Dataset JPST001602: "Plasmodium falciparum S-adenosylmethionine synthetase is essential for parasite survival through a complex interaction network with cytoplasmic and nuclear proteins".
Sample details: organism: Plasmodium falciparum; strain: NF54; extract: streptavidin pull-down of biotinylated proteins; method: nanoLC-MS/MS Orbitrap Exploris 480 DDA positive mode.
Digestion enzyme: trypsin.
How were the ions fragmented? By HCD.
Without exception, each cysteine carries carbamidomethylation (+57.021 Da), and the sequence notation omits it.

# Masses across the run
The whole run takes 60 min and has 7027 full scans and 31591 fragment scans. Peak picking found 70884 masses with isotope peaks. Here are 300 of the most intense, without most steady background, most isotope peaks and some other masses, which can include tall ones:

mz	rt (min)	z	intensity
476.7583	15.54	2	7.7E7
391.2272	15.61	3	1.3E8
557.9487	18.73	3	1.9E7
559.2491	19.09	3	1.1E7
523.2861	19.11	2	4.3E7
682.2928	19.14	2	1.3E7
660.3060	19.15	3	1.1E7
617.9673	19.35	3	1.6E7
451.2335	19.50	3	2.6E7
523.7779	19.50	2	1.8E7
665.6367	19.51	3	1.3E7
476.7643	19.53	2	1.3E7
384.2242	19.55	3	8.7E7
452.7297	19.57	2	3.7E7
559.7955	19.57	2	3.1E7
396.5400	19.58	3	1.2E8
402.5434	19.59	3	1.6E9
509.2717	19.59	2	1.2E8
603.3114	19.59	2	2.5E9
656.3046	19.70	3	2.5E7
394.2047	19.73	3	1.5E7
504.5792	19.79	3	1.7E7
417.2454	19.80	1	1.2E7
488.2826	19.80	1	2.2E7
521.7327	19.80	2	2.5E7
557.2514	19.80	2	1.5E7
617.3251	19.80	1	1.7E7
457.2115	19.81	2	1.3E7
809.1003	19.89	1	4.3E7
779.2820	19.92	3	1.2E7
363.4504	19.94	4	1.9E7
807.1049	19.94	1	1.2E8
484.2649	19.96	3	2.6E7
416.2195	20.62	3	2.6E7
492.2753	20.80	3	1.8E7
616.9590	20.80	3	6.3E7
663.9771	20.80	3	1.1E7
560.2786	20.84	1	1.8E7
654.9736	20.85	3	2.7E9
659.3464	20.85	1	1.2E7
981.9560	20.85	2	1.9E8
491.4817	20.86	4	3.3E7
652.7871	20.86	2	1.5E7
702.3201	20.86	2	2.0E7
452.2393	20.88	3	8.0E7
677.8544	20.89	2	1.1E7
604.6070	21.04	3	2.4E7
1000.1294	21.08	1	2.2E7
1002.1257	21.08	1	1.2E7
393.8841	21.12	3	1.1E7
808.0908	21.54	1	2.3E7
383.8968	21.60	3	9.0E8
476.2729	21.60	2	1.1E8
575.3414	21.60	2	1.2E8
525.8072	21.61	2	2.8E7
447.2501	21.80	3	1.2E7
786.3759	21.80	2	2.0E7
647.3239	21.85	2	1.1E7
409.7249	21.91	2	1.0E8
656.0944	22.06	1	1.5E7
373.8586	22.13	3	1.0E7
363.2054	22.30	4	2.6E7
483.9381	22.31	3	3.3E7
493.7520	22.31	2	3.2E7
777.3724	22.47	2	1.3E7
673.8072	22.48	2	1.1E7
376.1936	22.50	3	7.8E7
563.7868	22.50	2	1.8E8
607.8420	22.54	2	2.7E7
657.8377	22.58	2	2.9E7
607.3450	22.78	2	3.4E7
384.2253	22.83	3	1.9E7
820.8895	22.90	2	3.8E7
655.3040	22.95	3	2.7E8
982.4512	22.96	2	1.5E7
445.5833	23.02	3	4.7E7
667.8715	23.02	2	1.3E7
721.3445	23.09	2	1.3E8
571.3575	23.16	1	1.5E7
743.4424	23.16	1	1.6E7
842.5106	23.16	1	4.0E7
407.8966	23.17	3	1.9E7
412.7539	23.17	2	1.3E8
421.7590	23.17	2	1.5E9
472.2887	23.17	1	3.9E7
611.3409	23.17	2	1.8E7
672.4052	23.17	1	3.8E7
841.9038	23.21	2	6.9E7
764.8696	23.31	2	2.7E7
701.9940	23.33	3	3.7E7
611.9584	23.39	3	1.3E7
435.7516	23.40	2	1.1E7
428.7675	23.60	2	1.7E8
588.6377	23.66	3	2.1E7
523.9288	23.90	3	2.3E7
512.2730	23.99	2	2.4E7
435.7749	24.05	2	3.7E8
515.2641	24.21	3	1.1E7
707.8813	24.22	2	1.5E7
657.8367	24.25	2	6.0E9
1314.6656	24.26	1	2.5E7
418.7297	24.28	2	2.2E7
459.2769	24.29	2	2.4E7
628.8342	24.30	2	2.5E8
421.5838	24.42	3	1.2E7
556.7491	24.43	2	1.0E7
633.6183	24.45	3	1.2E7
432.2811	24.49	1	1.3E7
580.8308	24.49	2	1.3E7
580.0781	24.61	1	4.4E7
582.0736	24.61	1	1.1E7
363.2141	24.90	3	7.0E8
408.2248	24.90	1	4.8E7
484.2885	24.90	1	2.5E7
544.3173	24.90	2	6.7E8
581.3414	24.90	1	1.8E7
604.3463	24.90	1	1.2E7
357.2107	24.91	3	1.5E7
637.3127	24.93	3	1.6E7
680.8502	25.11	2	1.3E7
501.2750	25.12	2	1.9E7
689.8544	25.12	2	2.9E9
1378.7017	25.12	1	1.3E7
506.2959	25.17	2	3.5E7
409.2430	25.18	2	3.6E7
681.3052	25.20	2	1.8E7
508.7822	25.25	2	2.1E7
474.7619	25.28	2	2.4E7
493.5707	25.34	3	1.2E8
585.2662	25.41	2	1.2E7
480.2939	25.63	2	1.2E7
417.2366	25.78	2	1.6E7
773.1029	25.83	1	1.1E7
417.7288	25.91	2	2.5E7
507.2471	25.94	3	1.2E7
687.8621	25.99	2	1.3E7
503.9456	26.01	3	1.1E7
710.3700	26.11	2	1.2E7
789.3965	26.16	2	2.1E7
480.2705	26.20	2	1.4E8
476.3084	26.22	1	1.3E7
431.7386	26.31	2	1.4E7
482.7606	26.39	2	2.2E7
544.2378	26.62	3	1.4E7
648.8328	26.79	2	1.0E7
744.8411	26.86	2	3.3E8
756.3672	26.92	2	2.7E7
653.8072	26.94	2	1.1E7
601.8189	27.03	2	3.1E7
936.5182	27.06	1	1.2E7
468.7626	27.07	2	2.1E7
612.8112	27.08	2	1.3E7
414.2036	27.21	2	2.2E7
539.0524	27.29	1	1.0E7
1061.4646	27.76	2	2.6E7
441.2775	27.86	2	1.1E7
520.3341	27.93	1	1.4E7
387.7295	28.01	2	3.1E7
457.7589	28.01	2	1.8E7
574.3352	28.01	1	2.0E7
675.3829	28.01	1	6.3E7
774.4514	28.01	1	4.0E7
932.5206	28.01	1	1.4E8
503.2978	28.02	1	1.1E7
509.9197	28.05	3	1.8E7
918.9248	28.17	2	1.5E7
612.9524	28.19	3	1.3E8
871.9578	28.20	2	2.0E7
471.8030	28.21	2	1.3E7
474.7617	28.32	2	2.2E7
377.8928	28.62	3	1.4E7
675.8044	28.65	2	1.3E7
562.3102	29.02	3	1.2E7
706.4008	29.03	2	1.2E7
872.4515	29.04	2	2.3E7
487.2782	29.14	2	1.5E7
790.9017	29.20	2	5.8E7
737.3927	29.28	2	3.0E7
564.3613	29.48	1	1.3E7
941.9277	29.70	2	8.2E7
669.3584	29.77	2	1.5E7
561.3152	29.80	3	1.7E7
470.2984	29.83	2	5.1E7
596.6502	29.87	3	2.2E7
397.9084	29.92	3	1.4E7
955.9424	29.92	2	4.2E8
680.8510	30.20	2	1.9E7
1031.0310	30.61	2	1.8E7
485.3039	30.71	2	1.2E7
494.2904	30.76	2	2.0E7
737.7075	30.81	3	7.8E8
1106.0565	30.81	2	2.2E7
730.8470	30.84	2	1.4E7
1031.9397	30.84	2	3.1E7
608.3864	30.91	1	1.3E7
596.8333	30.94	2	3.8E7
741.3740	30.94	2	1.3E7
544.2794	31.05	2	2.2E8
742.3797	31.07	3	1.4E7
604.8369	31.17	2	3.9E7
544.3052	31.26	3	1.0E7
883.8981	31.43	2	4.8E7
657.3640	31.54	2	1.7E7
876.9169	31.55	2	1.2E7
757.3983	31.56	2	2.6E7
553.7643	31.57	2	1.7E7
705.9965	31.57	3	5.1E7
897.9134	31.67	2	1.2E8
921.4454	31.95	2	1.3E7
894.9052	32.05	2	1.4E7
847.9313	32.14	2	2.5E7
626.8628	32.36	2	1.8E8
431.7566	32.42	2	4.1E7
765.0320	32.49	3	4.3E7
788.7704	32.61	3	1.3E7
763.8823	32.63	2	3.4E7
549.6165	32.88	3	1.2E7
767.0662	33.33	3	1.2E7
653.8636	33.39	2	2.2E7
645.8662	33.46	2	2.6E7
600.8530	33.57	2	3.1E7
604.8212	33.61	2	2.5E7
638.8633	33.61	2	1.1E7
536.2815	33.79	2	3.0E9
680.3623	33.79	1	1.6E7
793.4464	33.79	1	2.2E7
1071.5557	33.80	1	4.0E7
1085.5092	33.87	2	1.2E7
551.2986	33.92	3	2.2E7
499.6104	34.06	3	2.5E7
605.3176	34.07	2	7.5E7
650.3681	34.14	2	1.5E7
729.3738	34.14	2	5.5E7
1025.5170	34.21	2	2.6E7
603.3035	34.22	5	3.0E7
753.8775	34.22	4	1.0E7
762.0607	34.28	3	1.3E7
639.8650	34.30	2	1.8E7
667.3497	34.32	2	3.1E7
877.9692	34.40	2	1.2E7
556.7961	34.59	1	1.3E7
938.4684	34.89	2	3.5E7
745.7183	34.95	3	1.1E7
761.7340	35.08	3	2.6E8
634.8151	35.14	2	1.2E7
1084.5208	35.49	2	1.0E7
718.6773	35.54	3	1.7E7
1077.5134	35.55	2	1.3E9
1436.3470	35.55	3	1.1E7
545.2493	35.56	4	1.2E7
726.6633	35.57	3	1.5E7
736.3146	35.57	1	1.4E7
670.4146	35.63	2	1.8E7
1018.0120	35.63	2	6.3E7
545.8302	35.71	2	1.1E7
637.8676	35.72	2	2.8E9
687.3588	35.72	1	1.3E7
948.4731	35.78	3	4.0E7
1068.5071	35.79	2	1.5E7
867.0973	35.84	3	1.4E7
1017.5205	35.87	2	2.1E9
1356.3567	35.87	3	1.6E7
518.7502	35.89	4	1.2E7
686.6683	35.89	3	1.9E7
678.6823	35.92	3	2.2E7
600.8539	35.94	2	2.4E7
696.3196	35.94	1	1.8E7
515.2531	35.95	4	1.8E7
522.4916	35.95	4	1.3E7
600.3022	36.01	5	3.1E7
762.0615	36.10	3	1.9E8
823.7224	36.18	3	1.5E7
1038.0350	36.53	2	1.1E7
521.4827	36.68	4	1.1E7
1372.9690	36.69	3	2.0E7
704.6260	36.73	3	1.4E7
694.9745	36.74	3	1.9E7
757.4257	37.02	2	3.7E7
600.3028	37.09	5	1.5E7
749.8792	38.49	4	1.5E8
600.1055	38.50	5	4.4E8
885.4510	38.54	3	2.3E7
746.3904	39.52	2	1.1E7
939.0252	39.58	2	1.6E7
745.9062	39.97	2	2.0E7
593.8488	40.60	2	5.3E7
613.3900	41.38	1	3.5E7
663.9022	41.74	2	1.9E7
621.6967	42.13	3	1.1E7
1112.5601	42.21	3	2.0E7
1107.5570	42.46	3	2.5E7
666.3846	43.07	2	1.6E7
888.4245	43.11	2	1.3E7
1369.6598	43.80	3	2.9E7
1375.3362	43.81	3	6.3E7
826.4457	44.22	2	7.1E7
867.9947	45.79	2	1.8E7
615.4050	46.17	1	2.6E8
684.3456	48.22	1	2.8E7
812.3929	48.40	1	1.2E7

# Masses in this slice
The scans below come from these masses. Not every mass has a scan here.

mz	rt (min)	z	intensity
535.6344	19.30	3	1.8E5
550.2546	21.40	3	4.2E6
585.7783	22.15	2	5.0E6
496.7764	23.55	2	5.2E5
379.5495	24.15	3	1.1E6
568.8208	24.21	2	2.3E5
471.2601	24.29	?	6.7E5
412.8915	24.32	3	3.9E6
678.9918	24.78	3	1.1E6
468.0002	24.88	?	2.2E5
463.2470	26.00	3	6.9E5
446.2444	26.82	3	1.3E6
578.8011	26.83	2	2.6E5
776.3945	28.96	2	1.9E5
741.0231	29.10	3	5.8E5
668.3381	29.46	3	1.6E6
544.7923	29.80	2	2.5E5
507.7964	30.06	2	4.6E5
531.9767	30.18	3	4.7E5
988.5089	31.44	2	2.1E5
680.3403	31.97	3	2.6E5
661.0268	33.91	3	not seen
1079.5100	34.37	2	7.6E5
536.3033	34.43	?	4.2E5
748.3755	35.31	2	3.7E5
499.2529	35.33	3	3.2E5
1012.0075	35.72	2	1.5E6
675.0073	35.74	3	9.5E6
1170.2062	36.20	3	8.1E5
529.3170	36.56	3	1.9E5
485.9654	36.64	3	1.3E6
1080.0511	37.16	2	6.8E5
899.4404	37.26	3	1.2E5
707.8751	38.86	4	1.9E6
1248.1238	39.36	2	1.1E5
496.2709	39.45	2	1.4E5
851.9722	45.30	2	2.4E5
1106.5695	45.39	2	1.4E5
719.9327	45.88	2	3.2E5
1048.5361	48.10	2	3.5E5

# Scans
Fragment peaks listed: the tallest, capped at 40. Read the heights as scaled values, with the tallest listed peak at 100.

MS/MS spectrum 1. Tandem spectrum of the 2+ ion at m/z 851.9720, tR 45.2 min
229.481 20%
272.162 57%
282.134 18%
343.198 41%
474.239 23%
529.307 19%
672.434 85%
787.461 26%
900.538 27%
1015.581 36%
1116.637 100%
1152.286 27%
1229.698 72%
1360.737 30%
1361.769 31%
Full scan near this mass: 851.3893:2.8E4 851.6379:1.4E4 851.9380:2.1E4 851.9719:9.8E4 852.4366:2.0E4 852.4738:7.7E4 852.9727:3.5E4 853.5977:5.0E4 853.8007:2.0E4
Shortlist:
  SALAMLTDIDPLTTLK 90%
Annotated peaks: 672.43 [y6], 787.46 [y7], 900.54 [y8], 1015.58 [y9], 1229.70 [y11], 1360.74 [y12], 272.16 [b3], 343.20 [b4], 474.24 [b5]

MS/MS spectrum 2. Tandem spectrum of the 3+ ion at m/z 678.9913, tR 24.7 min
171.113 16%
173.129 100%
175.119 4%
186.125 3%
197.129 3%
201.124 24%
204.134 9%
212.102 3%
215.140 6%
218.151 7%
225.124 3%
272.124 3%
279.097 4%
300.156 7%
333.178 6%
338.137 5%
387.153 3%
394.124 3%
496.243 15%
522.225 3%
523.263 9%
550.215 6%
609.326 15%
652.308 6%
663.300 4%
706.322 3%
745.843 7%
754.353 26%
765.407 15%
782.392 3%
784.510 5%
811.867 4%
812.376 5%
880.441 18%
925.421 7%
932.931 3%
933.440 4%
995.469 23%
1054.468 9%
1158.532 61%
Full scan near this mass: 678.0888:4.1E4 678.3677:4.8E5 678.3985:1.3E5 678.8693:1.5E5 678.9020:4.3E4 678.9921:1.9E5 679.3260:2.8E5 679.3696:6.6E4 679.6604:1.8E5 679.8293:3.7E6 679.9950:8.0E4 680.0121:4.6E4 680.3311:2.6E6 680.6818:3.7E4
Shortlist:
  GLELDPNNKECLEGYQR 99%
Annotated peaks: 175.12 [y1], 523.26 [y4], 652.31 [y5], 925.42 [y7], 1054.47 [y8], 754.35 [y12^2], 811.87 [y13^2], 932.93 [y15^2], 171.11 [b2], 300.16 [b3], 745.84 [y12-NH3^2], 933.44 [y15^2 iso1]

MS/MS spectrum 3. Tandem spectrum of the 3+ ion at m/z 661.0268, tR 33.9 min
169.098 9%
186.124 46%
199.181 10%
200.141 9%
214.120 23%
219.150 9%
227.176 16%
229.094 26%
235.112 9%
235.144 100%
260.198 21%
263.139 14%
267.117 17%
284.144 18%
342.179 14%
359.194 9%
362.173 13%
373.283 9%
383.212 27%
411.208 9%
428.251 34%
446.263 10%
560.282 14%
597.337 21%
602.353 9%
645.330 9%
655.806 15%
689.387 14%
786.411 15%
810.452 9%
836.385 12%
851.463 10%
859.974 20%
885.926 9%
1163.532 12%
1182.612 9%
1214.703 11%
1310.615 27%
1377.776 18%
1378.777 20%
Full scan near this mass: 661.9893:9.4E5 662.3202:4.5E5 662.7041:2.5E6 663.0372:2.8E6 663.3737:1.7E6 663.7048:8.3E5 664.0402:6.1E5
Shortlist:
  YVNNIYENKEVLEILK 90%
Annotated peaks: 260.20 [y2], 373.28 [y3], 1214.70 [y10], 1377.78 [y11], 689.39 [y11^2], 859.97 [y14^2], 263.14 [b2], 851.46 [y14-NH3^2], 235.14 [a2], 342.18 [internal NNI], 1378.78 [y11 iso1]

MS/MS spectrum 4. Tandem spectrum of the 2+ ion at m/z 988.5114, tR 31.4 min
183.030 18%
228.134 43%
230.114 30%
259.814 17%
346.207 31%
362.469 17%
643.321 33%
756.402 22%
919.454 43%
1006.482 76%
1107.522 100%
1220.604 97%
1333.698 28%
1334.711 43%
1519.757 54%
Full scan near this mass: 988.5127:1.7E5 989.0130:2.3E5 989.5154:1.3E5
Shortlist:
  VEEVVSLMNEDEKTVVR 60%
  something unlisted 40%
Annotated peaks: 1519.76 [y13], 643.32 [b6], 756.40 [b7]

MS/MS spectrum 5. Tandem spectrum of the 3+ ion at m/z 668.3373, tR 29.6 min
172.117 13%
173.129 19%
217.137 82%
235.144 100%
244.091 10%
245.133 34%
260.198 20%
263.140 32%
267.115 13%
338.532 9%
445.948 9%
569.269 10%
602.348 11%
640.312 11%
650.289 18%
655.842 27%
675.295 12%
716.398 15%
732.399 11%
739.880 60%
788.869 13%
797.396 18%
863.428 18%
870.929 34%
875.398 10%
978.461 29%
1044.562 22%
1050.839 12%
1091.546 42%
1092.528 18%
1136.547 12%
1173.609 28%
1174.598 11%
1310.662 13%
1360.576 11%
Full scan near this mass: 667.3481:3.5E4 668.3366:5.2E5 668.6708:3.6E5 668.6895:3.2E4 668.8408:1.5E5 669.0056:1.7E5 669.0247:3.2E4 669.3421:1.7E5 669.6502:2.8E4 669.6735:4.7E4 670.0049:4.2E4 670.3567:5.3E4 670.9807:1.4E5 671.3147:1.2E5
Shortlist:
  VYFDPAHESGAINVNEIK 99%
Annotated peaks: 260.20 [y2], 602.35 [y5], 716.40 [y6], 1044.56 [y10], 1173.61 [y11], 1310.66 [y12], 655.84 [y12^2], 739.88 [y14^2], 797.40 [y15^2], 870.93 [y16^2], 263.14 [b2], 788.87 [y15-NH3^2], 245.13 [b2-H2O], 235.14 [a2], 244.09 [internal NE]

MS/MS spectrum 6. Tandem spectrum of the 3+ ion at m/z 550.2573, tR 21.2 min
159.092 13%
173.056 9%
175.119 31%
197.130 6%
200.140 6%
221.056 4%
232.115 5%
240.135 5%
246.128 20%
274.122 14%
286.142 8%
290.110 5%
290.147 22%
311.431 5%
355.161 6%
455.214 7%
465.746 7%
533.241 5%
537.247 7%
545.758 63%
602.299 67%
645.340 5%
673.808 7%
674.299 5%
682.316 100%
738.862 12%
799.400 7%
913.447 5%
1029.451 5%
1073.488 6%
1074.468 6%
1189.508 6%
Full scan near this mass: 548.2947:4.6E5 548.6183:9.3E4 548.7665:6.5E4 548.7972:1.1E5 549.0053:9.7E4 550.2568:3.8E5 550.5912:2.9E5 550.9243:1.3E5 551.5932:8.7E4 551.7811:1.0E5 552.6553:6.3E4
Shortlist:
  GDICICNAAVREDR 99%
Annotated peaks: 175.12 [y1], 290.15 [y2], 465.75 [y8^2], 545.76 [y9^2], 602.30 [y10^2], 682.32 [y11^2], 455.21 [y11^3], 738.86 [y12^2], 173.06 [b2], 286.14 [b3], 1074.47 [b10], 799.40 [y7-NH3], 913.45 [y8-NH3], 1073.49 [y9-NH3], 537.25 [y9-NH3^2], 673.81 [y11-NH3^2], 246.13 [internal IC-CO], 274.12 [internal IC]

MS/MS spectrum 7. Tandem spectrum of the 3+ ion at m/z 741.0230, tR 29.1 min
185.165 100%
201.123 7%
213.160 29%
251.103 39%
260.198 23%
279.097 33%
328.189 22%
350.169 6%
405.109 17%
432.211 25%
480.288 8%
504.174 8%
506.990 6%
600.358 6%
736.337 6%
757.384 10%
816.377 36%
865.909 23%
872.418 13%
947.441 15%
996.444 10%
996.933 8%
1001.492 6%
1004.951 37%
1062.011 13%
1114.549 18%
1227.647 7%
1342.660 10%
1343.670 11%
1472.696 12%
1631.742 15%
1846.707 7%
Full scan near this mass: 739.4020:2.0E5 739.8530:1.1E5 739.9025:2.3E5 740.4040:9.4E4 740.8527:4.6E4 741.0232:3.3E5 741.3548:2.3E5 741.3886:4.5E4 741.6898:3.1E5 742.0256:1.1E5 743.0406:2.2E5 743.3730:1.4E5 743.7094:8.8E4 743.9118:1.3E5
Shortlist:
  VLDYVCEDINKDNYGYIK 99%
Annotated peaks: 260.20 [y2], 480.29 [y4], 757.38 [y6], 872.42 [y7], 1114.55 [y9], 1227.65 [y10], 1342.66 [y11], 1631.74 [y13], 816.38 [y13^2], 865.91 [y14^2], 947.44 [y15^2], 1004.95 [y16^2], 213.16 [b2], 328.19 [b3], 996.44 [y16-NH3^2], 185.17 [a2], 251.10 [internal DY-CO], 279.10 [internal DY], 405.11 [internal CED], 504.17 [internal VCED], 1343.67 [y11 iso1]

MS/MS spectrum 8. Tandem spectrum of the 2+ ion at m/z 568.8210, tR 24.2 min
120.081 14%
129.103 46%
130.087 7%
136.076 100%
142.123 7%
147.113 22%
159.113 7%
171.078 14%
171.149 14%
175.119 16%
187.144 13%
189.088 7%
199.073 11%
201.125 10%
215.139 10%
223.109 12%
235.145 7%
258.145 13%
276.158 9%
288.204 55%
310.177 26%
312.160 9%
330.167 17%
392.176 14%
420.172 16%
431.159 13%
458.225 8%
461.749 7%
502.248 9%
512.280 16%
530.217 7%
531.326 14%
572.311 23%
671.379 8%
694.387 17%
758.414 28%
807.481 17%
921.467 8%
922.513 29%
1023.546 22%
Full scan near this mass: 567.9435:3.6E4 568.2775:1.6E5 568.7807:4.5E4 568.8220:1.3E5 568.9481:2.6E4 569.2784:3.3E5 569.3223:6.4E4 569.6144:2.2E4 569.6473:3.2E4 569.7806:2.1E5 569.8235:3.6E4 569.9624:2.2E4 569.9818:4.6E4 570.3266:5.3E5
Shortlist:
  ITDLYKDLR 99%
Annotated peaks: 175.12 [y1], 288.20 [y2], 531.33 [y4], 694.39 [y5], 807.48 [y6], 922.51 [y7], 461.75 [y7^2], 1023.55 [y8], 512.28 [y8^2], 215.14 [b2], 330.17 [b3], 312.16 [b3-H2O], 187.14 [a2], 136.08 [imm. Y]
Probably co-isolated: ESYSVYVYK, 2+, precursor 569.28. Ions: 147.11 [y1], 310.18 [y2], 572.31 [y4], 671.38 [y5], 758.41 [y6], 921.47 [y7]

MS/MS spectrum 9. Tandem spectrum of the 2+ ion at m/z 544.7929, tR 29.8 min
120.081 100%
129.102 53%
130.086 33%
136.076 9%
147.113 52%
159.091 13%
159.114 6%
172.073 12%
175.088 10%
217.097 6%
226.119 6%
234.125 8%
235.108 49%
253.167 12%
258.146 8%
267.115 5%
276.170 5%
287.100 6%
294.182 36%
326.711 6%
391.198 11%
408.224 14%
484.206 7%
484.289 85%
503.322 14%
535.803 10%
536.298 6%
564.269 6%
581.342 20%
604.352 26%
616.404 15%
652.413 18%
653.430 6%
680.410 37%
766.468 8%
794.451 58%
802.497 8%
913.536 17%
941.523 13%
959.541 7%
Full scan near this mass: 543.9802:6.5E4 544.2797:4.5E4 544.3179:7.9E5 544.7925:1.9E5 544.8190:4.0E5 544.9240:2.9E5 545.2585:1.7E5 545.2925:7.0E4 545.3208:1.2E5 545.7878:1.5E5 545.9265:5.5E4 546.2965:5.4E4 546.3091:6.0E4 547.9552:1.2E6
Shortlist:
  NGDWISVAVK 99%
Annotated peaks: 147.11 [y1], 503.32 [y5], 616.40 [y6], 802.50 [y7], 172.07 [b2], 287.10 [b3], 129.10 [y1-H2O], 130.09 [y1-NH3], 159.09 [imm. W]
Probably co-isolated: LRVDPVNFK, 2+, precursor 544.32. Ions: 294.18 [y2], 408.22 [y3], 484.29 [b4], 581.34 [b5], 604.35 [y5], 680.41 [b6], 794.45 [b7], 941.52 [b8]

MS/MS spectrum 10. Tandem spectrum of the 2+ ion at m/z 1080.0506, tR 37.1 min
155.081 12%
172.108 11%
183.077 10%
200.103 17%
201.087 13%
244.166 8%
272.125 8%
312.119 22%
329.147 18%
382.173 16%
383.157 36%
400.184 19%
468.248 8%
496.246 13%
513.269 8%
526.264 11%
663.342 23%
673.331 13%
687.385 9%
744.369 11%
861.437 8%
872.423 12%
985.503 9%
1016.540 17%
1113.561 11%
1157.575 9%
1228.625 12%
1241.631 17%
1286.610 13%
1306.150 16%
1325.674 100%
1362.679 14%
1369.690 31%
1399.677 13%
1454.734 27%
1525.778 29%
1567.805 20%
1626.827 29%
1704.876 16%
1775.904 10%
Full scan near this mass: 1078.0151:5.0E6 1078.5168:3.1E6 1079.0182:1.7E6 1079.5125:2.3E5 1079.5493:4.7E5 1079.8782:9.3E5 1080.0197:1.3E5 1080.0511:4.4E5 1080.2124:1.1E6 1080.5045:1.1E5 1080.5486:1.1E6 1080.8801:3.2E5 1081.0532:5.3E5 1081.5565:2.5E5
Shortlist:
  FANSLTGVQQQLQAFSTYR 99%
Annotated peaks: 526.26 [y4], 673.33 [y5], 744.37 [y6], 872.42 [y7], 985.50 [y8], 1113.56 [y9], 1241.63 [y10], 1369.69 [y11], 1525.78 [y13], 1626.83 [y14]
Probably co-isolated: QAEAILSNQEYTLAHLEPPDSLEAAEAGIR, 3+, precursor 1079.55. Ions: 200.10 [b2], 329.15 [b3], 400.18 [b4], 513.27 [b5], 1016.54 [y10], 1228.63 [y12], 1325.67 [y13], 1567.81 [y15], 1775.90 [y17]

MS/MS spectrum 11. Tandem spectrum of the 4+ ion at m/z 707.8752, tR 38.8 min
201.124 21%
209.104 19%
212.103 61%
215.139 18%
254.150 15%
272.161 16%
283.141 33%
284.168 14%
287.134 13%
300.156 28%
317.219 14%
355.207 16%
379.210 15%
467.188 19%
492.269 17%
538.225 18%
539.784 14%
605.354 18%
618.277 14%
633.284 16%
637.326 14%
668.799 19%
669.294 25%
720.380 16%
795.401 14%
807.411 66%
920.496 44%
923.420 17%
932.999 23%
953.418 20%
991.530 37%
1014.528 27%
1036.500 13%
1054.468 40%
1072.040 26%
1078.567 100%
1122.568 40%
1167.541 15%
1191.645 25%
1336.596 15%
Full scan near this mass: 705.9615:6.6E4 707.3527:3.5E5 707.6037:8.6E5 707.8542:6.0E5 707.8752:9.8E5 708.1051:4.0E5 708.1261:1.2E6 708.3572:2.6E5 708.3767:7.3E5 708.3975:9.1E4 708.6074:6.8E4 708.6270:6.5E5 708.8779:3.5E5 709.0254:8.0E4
Shortlist:
  IAVTSLTDYGDVIRYPEDFKLDIGK 60%
  something unlisted 40%
Annotated peaks: 317.22 [y3], 933.00 [y16^2], 1014.53 [y17^2], 1072.04 [y18^2], 1122.57 [y19^2]

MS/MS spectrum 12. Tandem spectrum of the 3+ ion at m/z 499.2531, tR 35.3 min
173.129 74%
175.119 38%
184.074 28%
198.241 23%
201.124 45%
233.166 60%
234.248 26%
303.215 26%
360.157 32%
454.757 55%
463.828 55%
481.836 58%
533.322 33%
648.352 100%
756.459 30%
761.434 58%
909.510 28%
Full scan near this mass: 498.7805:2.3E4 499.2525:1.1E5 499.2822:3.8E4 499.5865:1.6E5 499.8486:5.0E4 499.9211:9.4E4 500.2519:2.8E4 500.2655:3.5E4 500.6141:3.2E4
Shortlist:
  NNMDLFIDMVKR 99%
Annotated peaks: 175.12 [y1], 303.22 [y2], 533.32 [y4], 648.35 [y5], 761.43 [y6], 454.76 [y7^2], 360.16 [internal MDL]

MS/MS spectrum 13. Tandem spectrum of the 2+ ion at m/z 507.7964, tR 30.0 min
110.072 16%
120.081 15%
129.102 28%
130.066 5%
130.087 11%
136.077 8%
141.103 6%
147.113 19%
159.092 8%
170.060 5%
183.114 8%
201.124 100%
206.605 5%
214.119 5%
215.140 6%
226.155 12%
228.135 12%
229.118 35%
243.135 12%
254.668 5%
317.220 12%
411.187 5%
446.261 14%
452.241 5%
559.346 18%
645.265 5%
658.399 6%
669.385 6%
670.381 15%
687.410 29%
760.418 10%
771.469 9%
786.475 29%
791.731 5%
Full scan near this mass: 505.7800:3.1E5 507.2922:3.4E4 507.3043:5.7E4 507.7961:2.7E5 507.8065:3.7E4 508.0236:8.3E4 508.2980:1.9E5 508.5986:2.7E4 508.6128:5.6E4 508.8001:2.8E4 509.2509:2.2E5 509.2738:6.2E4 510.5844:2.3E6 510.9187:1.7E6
Shortlist:
  DLVQLEGIK 99%
Annotated peaks: 147.11 [y1], 317.22 [y3], 446.26 [y4], 559.35 [y5], 687.41 [y6], 786.48 [y7], 229.12 [b2], 129.10 [y1-H2O], 130.09 [y1-NH3], 670.38 [y6-NH3], 201.12 [a2], 215.14 [internal LE-CO], 228.14 [internal VQ], 243.14 [internal LE]

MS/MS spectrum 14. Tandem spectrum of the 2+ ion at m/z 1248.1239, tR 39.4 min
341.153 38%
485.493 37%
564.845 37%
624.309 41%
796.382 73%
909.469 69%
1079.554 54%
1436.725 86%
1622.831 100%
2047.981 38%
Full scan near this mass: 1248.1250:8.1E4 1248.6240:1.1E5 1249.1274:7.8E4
Shortlist:
  SIINEGCVSVDEIGILTAYDAQK 90%
Annotated peaks: 796.38 [y7], 909.47 [y8], 1436.73 [y13], 1622.83 [y15]

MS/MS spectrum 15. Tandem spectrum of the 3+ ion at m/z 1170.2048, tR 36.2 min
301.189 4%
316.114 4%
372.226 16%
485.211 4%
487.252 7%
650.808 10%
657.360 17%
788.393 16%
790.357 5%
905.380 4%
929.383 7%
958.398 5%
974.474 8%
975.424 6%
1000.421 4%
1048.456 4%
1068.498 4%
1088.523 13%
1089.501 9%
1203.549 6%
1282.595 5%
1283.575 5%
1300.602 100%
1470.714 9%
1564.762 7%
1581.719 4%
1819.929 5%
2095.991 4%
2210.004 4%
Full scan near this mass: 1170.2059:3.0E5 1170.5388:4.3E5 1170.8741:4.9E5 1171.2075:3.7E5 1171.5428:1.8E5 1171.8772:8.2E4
Shortlist:
  IADNFDNNANTKFVTDEEGIPDNWMGLDAGPK 90%
Annotated peaks: 301.19 [y3], 372.23 [y4], 487.25 [y5], 657.36 [y7], 788.39 [y8], 974.47 [y9], 1088.52 [y10], 1203.55 [y11], 1300.60 [y12], 650.81 [y12^2], 1470.71 [y14], 975.42 [b9], 1564.76 [b14], 1048.46 [b19^2], 1282.60 [y12-H2O], 1283.58 [y12-NH3], 1581.72 [y15-H2O], 958.40 [b9-NH3], 316.11 [internal EEG]

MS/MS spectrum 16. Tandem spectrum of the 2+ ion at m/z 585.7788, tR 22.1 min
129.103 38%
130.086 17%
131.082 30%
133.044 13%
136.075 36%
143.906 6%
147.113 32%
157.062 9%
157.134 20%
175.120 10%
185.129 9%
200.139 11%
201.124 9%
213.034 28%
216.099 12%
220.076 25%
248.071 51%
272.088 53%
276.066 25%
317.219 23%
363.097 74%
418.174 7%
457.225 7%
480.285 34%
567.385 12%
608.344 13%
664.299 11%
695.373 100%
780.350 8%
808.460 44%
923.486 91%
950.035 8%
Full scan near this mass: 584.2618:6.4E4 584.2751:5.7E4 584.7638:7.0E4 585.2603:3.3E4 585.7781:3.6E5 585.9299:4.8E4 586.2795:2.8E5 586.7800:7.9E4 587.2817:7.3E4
Shortlist:
  SCDISQYGIK 99%
Annotated peaks: 147.11 [y1], 317.22 [y3], 480.29 [y4], 608.34 [y5], 695.37 [y6], 808.46 [y7], 923.49 [y8], 248.07 [b2], 363.10 [b3], 129.10 [y1-H2O], 130.09 [y1-NH3], 220.08 [a2], 201.12 [internal IS], 216.10 [internal SQ], 276.07 [internal CD], 133.04 [imm. C(cam)], 136.08 [imm. Y]

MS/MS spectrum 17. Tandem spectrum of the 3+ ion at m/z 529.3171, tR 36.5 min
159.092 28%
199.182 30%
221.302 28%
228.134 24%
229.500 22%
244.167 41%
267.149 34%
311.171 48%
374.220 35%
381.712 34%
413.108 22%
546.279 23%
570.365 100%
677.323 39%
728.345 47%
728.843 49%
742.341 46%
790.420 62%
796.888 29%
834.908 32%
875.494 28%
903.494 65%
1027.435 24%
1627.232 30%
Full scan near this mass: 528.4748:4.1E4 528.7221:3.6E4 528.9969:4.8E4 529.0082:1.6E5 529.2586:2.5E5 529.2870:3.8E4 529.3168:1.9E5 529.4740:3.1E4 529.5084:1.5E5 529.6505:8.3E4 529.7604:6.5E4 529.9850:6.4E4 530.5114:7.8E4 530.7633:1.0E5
Shortlist:
  YEIRDIILPVNIK 90%
Annotated peaks: 570.37 [y5], 677.32 [b5], 790.42 [b6], 903.49 [b7], 875.49 [a7], 311.17 [internal PVN]

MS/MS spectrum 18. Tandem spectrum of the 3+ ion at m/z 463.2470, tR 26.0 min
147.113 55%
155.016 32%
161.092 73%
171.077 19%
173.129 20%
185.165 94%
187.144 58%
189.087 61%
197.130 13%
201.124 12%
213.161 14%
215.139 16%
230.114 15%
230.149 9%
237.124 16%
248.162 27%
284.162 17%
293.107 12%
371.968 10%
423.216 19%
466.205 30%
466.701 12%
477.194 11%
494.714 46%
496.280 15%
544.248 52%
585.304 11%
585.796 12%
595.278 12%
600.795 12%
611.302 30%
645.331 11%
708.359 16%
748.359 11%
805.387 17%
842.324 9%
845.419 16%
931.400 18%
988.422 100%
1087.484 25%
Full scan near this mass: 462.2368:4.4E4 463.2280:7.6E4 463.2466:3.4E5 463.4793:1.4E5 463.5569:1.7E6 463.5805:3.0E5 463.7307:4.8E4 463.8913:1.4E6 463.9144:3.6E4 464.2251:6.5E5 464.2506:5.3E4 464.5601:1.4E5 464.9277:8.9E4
Shortlist:
  VTQTIHLGDFEK 99%
Annotated peaks: 147.11 [y1], 595.28 [y5], 708.36 [y6], 845.42 [y7], 201.12 [b2], 585.30 [y10-H2O^2], 585.80 [y10-NH3^2], 173.13 [a2]

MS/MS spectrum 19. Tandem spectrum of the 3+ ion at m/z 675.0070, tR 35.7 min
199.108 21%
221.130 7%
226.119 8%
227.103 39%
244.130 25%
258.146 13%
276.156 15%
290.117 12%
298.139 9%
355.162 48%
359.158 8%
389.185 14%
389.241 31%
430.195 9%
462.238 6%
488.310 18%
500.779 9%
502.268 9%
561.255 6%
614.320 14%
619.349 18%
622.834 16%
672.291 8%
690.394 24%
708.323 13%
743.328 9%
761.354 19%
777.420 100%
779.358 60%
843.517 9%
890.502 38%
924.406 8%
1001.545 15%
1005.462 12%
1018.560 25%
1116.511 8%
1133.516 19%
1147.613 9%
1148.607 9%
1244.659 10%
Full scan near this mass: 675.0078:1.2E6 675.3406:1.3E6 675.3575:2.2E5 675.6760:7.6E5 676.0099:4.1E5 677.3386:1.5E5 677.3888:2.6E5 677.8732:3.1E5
Shortlist:
  DKDTTFAPEQISAMVLEK 99%
Annotated peaks: 276.16 [y2], 389.24 [y3], 488.31 [y4], 619.35 [y5], 690.39 [y6], 777.42 [y7], 890.50 [y8], 1018.56 [y9], 1147.61 [y10], 1244.66 [y11], 622.83 [y11^2], 244.13 [b2], 359.16 [b3], 561.26 [b5], 708.32 [b6], 779.36 [b7], 1005.46 [b9], 1133.52 [b10], 258.15 [y2-H2O], 1001.55 [y9-NH3], 500.78 [y9-H2O^2], 614.32 [y11-NH3^2], 226.12 [b2-H2O], 227.10 [b2-NH3], 761.35 [b7-H2O], 430.20 [b8-NH3^2], 290.12 [internal SAM], 298.14 [internal APE], 355.16 [internal PEQ], 389.19 [internal SAMV], 1148.61 [y10 iso1]

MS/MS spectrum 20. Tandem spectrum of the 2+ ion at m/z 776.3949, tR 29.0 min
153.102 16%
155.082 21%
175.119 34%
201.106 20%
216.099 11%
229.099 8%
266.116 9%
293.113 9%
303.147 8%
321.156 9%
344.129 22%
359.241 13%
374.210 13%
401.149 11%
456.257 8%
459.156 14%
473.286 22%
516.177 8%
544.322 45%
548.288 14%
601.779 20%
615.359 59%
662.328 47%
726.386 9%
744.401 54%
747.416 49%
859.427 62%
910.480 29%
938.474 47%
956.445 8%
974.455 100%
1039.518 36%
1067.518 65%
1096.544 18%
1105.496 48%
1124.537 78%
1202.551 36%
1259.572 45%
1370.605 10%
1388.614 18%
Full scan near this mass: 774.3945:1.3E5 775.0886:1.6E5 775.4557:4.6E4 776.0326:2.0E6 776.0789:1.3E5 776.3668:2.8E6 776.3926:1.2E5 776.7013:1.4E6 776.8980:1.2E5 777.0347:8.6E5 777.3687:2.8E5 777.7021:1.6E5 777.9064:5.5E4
Shortlist:
  TNIAIAYETQGGWK 45%
  something unlisted 55%
Annotated peaks: 216.10 [b2], 747.42 [b7], 859.43 [b8-NH3], 1202.55 [b12-NH3]
Probably co-isolated: YRVENLYEGPMDDEAANAIR, 3+, precursor 776.03. Ions: 175.12 [y1], 359.24 [y3], 473.29 [y4], 544.32 [y5], 615.36 [y6], 662.33 [b5], 744.40 [y7], 938.47 [b7], 974.46 [y9], 1067.52 [b8], 1105.50 [y10], 1124.54 [b9], 1259.57 [y12], 1388.61 [y13]

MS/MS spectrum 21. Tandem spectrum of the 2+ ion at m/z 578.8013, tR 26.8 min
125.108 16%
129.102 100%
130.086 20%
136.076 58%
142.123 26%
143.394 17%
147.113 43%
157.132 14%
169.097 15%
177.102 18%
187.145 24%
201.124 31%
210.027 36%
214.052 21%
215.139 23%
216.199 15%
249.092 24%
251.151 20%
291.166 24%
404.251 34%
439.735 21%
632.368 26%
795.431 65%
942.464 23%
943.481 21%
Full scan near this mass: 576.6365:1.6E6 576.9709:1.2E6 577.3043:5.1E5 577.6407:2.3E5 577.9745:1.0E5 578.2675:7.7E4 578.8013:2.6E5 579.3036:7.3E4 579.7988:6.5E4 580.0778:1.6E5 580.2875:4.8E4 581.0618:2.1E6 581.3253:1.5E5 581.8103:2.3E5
Shortlist:
  LTM[Oxidation]YLDIGSK 99%
Annotated peaks: 147.11 [y1], 291.17 [y3], 404.25 [y4], 632.37 [y6], 795.43 [y7], 942.46 [y8], 215.14 [b2], 129.10 [y1-H2O], 130.09 [y1-NH3], 187.15 [a2], 249.09 [internal TM[Oxidation]], 136.08 [imm. Y]

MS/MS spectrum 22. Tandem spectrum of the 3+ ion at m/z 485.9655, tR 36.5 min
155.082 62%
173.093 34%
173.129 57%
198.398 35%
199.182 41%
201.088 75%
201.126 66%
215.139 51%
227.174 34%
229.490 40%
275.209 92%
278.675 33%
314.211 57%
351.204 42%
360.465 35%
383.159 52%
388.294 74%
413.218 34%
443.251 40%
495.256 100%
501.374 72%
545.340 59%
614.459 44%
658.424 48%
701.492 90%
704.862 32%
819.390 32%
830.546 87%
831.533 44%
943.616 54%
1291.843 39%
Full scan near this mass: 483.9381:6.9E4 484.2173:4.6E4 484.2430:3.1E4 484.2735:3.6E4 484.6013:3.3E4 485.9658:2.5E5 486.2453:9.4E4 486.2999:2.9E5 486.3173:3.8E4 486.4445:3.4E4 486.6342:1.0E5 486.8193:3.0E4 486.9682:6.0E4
Shortlist:
  QAAELLESIILKK 99%
Annotated peaks: 275.21 [y2], 388.29 [y3], 501.37 [y4], 614.46 [y5], 701.49 [y6], 830.55 [y7], 943.62 [y8], 383.16 [b4-NH3], 495.26 [b5-H2O], 173.09 [internal AE-CO], 199.18 [internal LL-CO], 201.09 [internal AE], 227.17 [internal LL], 443.25 [internal LLES]

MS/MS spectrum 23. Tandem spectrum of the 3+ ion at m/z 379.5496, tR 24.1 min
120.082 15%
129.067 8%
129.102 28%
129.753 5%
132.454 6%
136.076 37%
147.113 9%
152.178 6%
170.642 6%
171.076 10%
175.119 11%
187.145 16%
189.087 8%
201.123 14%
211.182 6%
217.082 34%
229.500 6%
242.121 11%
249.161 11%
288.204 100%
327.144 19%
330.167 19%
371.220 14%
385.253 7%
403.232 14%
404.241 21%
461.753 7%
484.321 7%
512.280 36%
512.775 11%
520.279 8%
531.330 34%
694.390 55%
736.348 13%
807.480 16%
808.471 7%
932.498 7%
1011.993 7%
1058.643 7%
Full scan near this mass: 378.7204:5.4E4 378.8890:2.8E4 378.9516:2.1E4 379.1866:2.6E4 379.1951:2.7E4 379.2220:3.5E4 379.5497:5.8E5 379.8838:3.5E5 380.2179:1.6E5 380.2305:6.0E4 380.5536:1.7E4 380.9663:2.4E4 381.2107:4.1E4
Same neutral mass as scan 8, in a different charge state and at about the same time. Recurring here: that scan's b3, y1, y2, y4, y5, y6, y7^2 and y8^2.
Shortlist:
  ITDLYKDLR 99%
Annotated peaks: 175.12 [y1], 288.20 [y2], 403.23 [y3], 531.33 [y4], 694.39 [y5], 807.48 [y6], 404.24 [y6^2], 461.75 [y7^2], 512.28 [y8^2], 330.17 [b3], 187.15 [a2], 189.09 [internal TD-CO], 217.08 [internal TD], 520.28 [internal DLYK], 136.08 [imm. Y]

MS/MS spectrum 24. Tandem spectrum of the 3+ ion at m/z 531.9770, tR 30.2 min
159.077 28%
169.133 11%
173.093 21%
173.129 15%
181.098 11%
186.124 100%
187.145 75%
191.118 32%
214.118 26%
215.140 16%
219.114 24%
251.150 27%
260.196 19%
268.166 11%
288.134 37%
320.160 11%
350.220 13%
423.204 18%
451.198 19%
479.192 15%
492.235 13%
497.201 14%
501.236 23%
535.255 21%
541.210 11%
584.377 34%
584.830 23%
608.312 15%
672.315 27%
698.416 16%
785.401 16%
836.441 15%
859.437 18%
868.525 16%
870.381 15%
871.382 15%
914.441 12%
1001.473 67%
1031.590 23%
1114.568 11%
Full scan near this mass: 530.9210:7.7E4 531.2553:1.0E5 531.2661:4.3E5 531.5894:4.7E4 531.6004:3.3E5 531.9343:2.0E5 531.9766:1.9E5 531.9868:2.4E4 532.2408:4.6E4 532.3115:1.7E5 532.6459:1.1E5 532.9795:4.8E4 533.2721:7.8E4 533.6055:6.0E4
Shortlist:
  NVVIHYGINPVQLK 99%
Annotated peaks: 260.20 [y2], 584.38 [y5], 698.42 [y6], 868.53 [y8], 1031.59 [y9], 584.83 [y10^2], 214.12 [b2], 186.12 [a2], 350.22 [internal VIH]

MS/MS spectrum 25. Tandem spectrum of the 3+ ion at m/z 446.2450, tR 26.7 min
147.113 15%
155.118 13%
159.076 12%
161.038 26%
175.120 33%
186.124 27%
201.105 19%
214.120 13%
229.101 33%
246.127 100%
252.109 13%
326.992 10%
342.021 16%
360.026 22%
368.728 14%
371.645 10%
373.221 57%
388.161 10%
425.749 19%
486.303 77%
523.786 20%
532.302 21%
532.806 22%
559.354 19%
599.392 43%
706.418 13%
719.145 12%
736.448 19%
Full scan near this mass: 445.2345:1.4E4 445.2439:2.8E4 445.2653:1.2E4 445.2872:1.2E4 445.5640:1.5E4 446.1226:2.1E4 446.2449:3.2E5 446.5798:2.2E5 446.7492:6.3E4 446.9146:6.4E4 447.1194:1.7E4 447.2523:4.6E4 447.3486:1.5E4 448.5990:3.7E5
Shortlist:
  CINVNHILPTR 99%
Annotated peaks: 175.12 [y1], 373.22 [y3], 486.30 [y4], 599.39 [y5], 736.45 [y6], 368.73 [y6^2], 425.75 [y7^2], 532.30 [y9^2], 388.16 [b3], 523.79 [y9-NH3^2], 246.13 [a2], 186.12 [internal NV-CO], 214.12 [internal NV], 252.11 [internal NH], 532.81 [y9^2 iso1]

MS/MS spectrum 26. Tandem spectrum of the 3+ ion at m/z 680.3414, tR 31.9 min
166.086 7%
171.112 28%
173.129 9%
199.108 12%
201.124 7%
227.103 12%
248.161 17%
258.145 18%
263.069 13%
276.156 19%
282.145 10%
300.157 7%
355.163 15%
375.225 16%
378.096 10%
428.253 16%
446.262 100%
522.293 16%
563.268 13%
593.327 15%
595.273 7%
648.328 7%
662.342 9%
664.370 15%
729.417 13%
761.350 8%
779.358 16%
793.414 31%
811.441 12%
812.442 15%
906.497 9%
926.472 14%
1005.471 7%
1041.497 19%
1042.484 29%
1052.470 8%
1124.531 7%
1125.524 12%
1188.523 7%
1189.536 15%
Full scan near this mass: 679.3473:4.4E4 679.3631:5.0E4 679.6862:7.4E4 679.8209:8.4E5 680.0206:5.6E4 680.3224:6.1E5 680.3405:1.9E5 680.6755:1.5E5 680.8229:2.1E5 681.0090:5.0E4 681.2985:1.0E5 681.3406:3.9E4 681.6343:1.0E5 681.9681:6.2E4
Relative to scan 19, this peptide measures about 16.00 Da heavier. The peaks in common include that scan's b7 and y2. Moved by the same mass: scan 19's y7 to 793.41, y8 to 906.50.
Shortlist:
  DKDTTFAPEQISAM[Oxidation]VLEK 90%
Annotated peaks: 276.16 [y2], 793.41 [y7], 906.50 [y8], 779.36 [b7], 258.15 [y2-H2O], 729.42 [y7-CH4SO], 227.10 [b2-NH3], 761.35 [b7-H2O]
Probably co-isolated: AVM[Oxidation]DDFAAFVEK, 2+, precursor 679.82. Ions: 171.11 [b2], 375.23 [y3], 522.29 [y4], 593.33 [y5], 664.37 [y6], 811.44 [y7], 1041.50 [y9], 1188.52 [y10]

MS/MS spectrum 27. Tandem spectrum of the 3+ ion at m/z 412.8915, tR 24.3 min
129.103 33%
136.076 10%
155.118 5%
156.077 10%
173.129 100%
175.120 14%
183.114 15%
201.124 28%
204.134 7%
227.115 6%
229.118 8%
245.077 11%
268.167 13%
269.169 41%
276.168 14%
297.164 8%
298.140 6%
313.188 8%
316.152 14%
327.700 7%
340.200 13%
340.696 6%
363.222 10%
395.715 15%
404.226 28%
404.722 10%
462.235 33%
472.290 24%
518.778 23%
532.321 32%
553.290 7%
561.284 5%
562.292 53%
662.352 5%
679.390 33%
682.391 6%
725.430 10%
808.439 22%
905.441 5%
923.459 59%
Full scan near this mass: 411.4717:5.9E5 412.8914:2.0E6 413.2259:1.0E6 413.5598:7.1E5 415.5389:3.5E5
Shortlist:
  ISLDEFKQTR 99%
Annotated peaks: 175.12 [y1], 276.17 [y2], 404.23 [y3], 532.32 [y4], 679.39 [y5], 340.20 [y5^2], 808.44 [y6], 404.72 [y6^2], 923.46 [y7], 462.24 [y7^2], 518.78 [y8^2], 562.29 [y9^2], 201.12 [b2], 395.72 [y6-H2O^2], 905.44 [y7-H2O], 553.29 [y9-H2O^2], 183.11 [b2-H2O], 173.13 [a2], 229.12 [internal LD], 245.08 [internal DE], 298.14 [internal SLD-H2O], 316.15 [internal SLD]

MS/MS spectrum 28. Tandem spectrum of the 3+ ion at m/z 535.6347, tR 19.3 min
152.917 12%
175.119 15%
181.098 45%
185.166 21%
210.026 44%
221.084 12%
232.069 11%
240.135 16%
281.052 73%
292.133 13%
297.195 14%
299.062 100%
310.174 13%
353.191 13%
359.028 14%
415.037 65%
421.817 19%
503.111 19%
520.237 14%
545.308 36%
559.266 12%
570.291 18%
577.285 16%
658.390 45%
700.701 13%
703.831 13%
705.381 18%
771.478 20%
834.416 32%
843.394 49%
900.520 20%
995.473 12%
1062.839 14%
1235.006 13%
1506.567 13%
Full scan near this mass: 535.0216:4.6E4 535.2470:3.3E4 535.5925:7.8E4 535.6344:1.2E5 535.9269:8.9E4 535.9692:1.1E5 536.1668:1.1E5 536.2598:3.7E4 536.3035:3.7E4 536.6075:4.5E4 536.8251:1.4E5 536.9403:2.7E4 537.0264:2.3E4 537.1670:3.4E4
Shortlist:
  RISSTLIEKDSVEK 90%
Annotated peaks: 577.29 [y5], 705.38 [y6], 353.19 [y6^2], 834.42 [y7], 545.31 [b5], 658.39 [b6], 771.48 [b7], 900.52 [b8]

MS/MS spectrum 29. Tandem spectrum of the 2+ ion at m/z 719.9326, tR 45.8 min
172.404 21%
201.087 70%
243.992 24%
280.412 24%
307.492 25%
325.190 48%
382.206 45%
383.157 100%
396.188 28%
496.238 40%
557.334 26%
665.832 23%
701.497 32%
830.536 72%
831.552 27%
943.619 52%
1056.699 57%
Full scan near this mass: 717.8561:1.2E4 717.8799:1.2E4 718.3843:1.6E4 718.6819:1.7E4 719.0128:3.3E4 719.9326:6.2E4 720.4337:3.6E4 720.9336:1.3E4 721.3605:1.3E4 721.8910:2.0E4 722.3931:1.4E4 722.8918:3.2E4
Relative to scan 22, this peptide measures about 17.02 Da lighter. The peaks in common include scan 22's y6, y7 and y8.
Shortlist:
  [Gln->pyro-Glu]-QAAELLESIILKK 90%
Annotated peaks: 701.50 [y6], 830.54 [y7], 943.62 [y8], 1056.70 [y9], 383.16 [b4], 496.24 [b5], 201.09 [internal AE]

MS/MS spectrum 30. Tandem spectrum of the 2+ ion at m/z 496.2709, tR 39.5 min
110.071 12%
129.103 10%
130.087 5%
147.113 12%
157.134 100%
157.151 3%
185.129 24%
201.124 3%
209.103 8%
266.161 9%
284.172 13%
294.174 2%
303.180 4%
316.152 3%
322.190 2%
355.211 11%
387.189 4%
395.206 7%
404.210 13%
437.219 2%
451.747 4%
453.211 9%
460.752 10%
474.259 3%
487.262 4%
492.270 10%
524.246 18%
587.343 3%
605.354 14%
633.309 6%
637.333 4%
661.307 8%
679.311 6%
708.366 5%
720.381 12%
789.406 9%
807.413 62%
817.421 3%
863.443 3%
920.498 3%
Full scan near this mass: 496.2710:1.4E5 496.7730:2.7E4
Shortlist: not identified

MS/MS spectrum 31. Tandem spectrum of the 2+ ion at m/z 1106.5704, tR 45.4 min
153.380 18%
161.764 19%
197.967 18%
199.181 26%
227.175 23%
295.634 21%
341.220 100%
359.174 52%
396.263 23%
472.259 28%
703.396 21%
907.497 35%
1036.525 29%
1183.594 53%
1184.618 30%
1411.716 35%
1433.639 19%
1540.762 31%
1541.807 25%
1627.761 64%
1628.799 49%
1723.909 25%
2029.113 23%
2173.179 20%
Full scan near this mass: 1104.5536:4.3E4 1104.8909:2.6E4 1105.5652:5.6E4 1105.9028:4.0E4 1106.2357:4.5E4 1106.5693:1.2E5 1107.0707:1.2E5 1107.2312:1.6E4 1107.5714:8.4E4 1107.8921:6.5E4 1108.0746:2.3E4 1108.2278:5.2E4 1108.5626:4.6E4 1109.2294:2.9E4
Shortlist:
  LLNMLSEEVFEFGNETLVK 99%
Annotated peaks: 703.40 [y6], 907.50 [y8], 1036.53 [y9], 1183.59 [y10], 1411.72 [y12], 1540.76 [y13], 1627.76 [y14], 227.18 [b2], 341.22 [b3], 472.26 [b4], 199.18 [a2], 359.17 [internal LNM]

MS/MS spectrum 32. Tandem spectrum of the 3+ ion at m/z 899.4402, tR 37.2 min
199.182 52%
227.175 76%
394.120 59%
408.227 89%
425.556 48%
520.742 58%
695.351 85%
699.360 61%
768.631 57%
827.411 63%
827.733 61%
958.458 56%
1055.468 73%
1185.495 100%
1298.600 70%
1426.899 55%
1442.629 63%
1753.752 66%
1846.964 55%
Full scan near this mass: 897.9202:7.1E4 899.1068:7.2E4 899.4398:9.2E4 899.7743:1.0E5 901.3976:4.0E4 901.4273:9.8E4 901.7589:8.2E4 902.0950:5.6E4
Shortlist:
  LIEKQEAGLSDAAAIMDEDMGVFNK picked at isotope +1 60%
  something unlisted 40%
Annotated peaks: 408.23 [y3], 695.35 [y6], 1185.50 [y10], 1298.60 [y11], 227.18 [b2], 699.36 [b14^2], 199.18 [a2]

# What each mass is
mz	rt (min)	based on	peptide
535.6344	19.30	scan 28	RISSTLIEKDSVEK
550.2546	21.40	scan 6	GDICICNAAVREDR
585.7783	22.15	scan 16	SCDISQYGIK
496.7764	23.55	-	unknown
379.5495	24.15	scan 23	ITDLYKDLR
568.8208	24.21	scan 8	ITDLYKDLR
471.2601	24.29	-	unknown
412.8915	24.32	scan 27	ISLDEFKQTR
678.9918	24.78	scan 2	GLELDPNNKECLEGYQR
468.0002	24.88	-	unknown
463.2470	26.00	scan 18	VTQTIHLGDFEK
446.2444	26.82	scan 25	CINVNHILPTR
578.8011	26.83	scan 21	LTM[Oxidation]YLDIGSK
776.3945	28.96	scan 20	TNIAIAYETQGGWK (only a guess)
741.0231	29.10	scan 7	VLDYVCEDINKDNYGYIK
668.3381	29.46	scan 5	VYFDPAHESGAINVNEIK
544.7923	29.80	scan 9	NGDWISVAVK
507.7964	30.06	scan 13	DLVQLEGIK
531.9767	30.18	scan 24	NVVIHYGINPVQLK
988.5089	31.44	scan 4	VEEVVSLMNEDEKTVVR (uncertain)
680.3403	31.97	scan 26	DKDTTFAPEQISAM[Oxidation]VLEK
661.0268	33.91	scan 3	YVNNIYENKEVLEILK
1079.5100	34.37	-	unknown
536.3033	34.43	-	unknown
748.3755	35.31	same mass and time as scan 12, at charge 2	NNMDLFIDMVKR
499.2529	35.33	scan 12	NNMDLFIDMVKR
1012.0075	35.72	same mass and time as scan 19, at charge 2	DKDTTFAPEQISAMVLEK
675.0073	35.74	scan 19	DKDTTFAPEQISAMVLEK
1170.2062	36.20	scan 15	IADNFDNNANTKFVTDEEGIPDNWMGLDAGPK
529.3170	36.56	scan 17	YEIRDIILPVNIK
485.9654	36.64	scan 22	QAAELLESIILKK
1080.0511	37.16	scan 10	FANSLTGVQQQLQAFSTYR
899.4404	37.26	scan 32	LIEKQEAGLSDAAAIMDEDMGVFNK picked at isotope +1 (uncertain)
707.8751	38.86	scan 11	IAVTSLTDYGDVIRYPEDFKLDIGK (uncertain)
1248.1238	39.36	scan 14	SIINEGCVSVDEIGILTAYDAQK
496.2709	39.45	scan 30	unknown
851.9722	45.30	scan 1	SALAMLTDIDPLTTLK
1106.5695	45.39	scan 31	LLNMLSEEVFEFGNETLVK
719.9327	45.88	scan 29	[Gln->pyro-Glu]-QAAELLESIILKK
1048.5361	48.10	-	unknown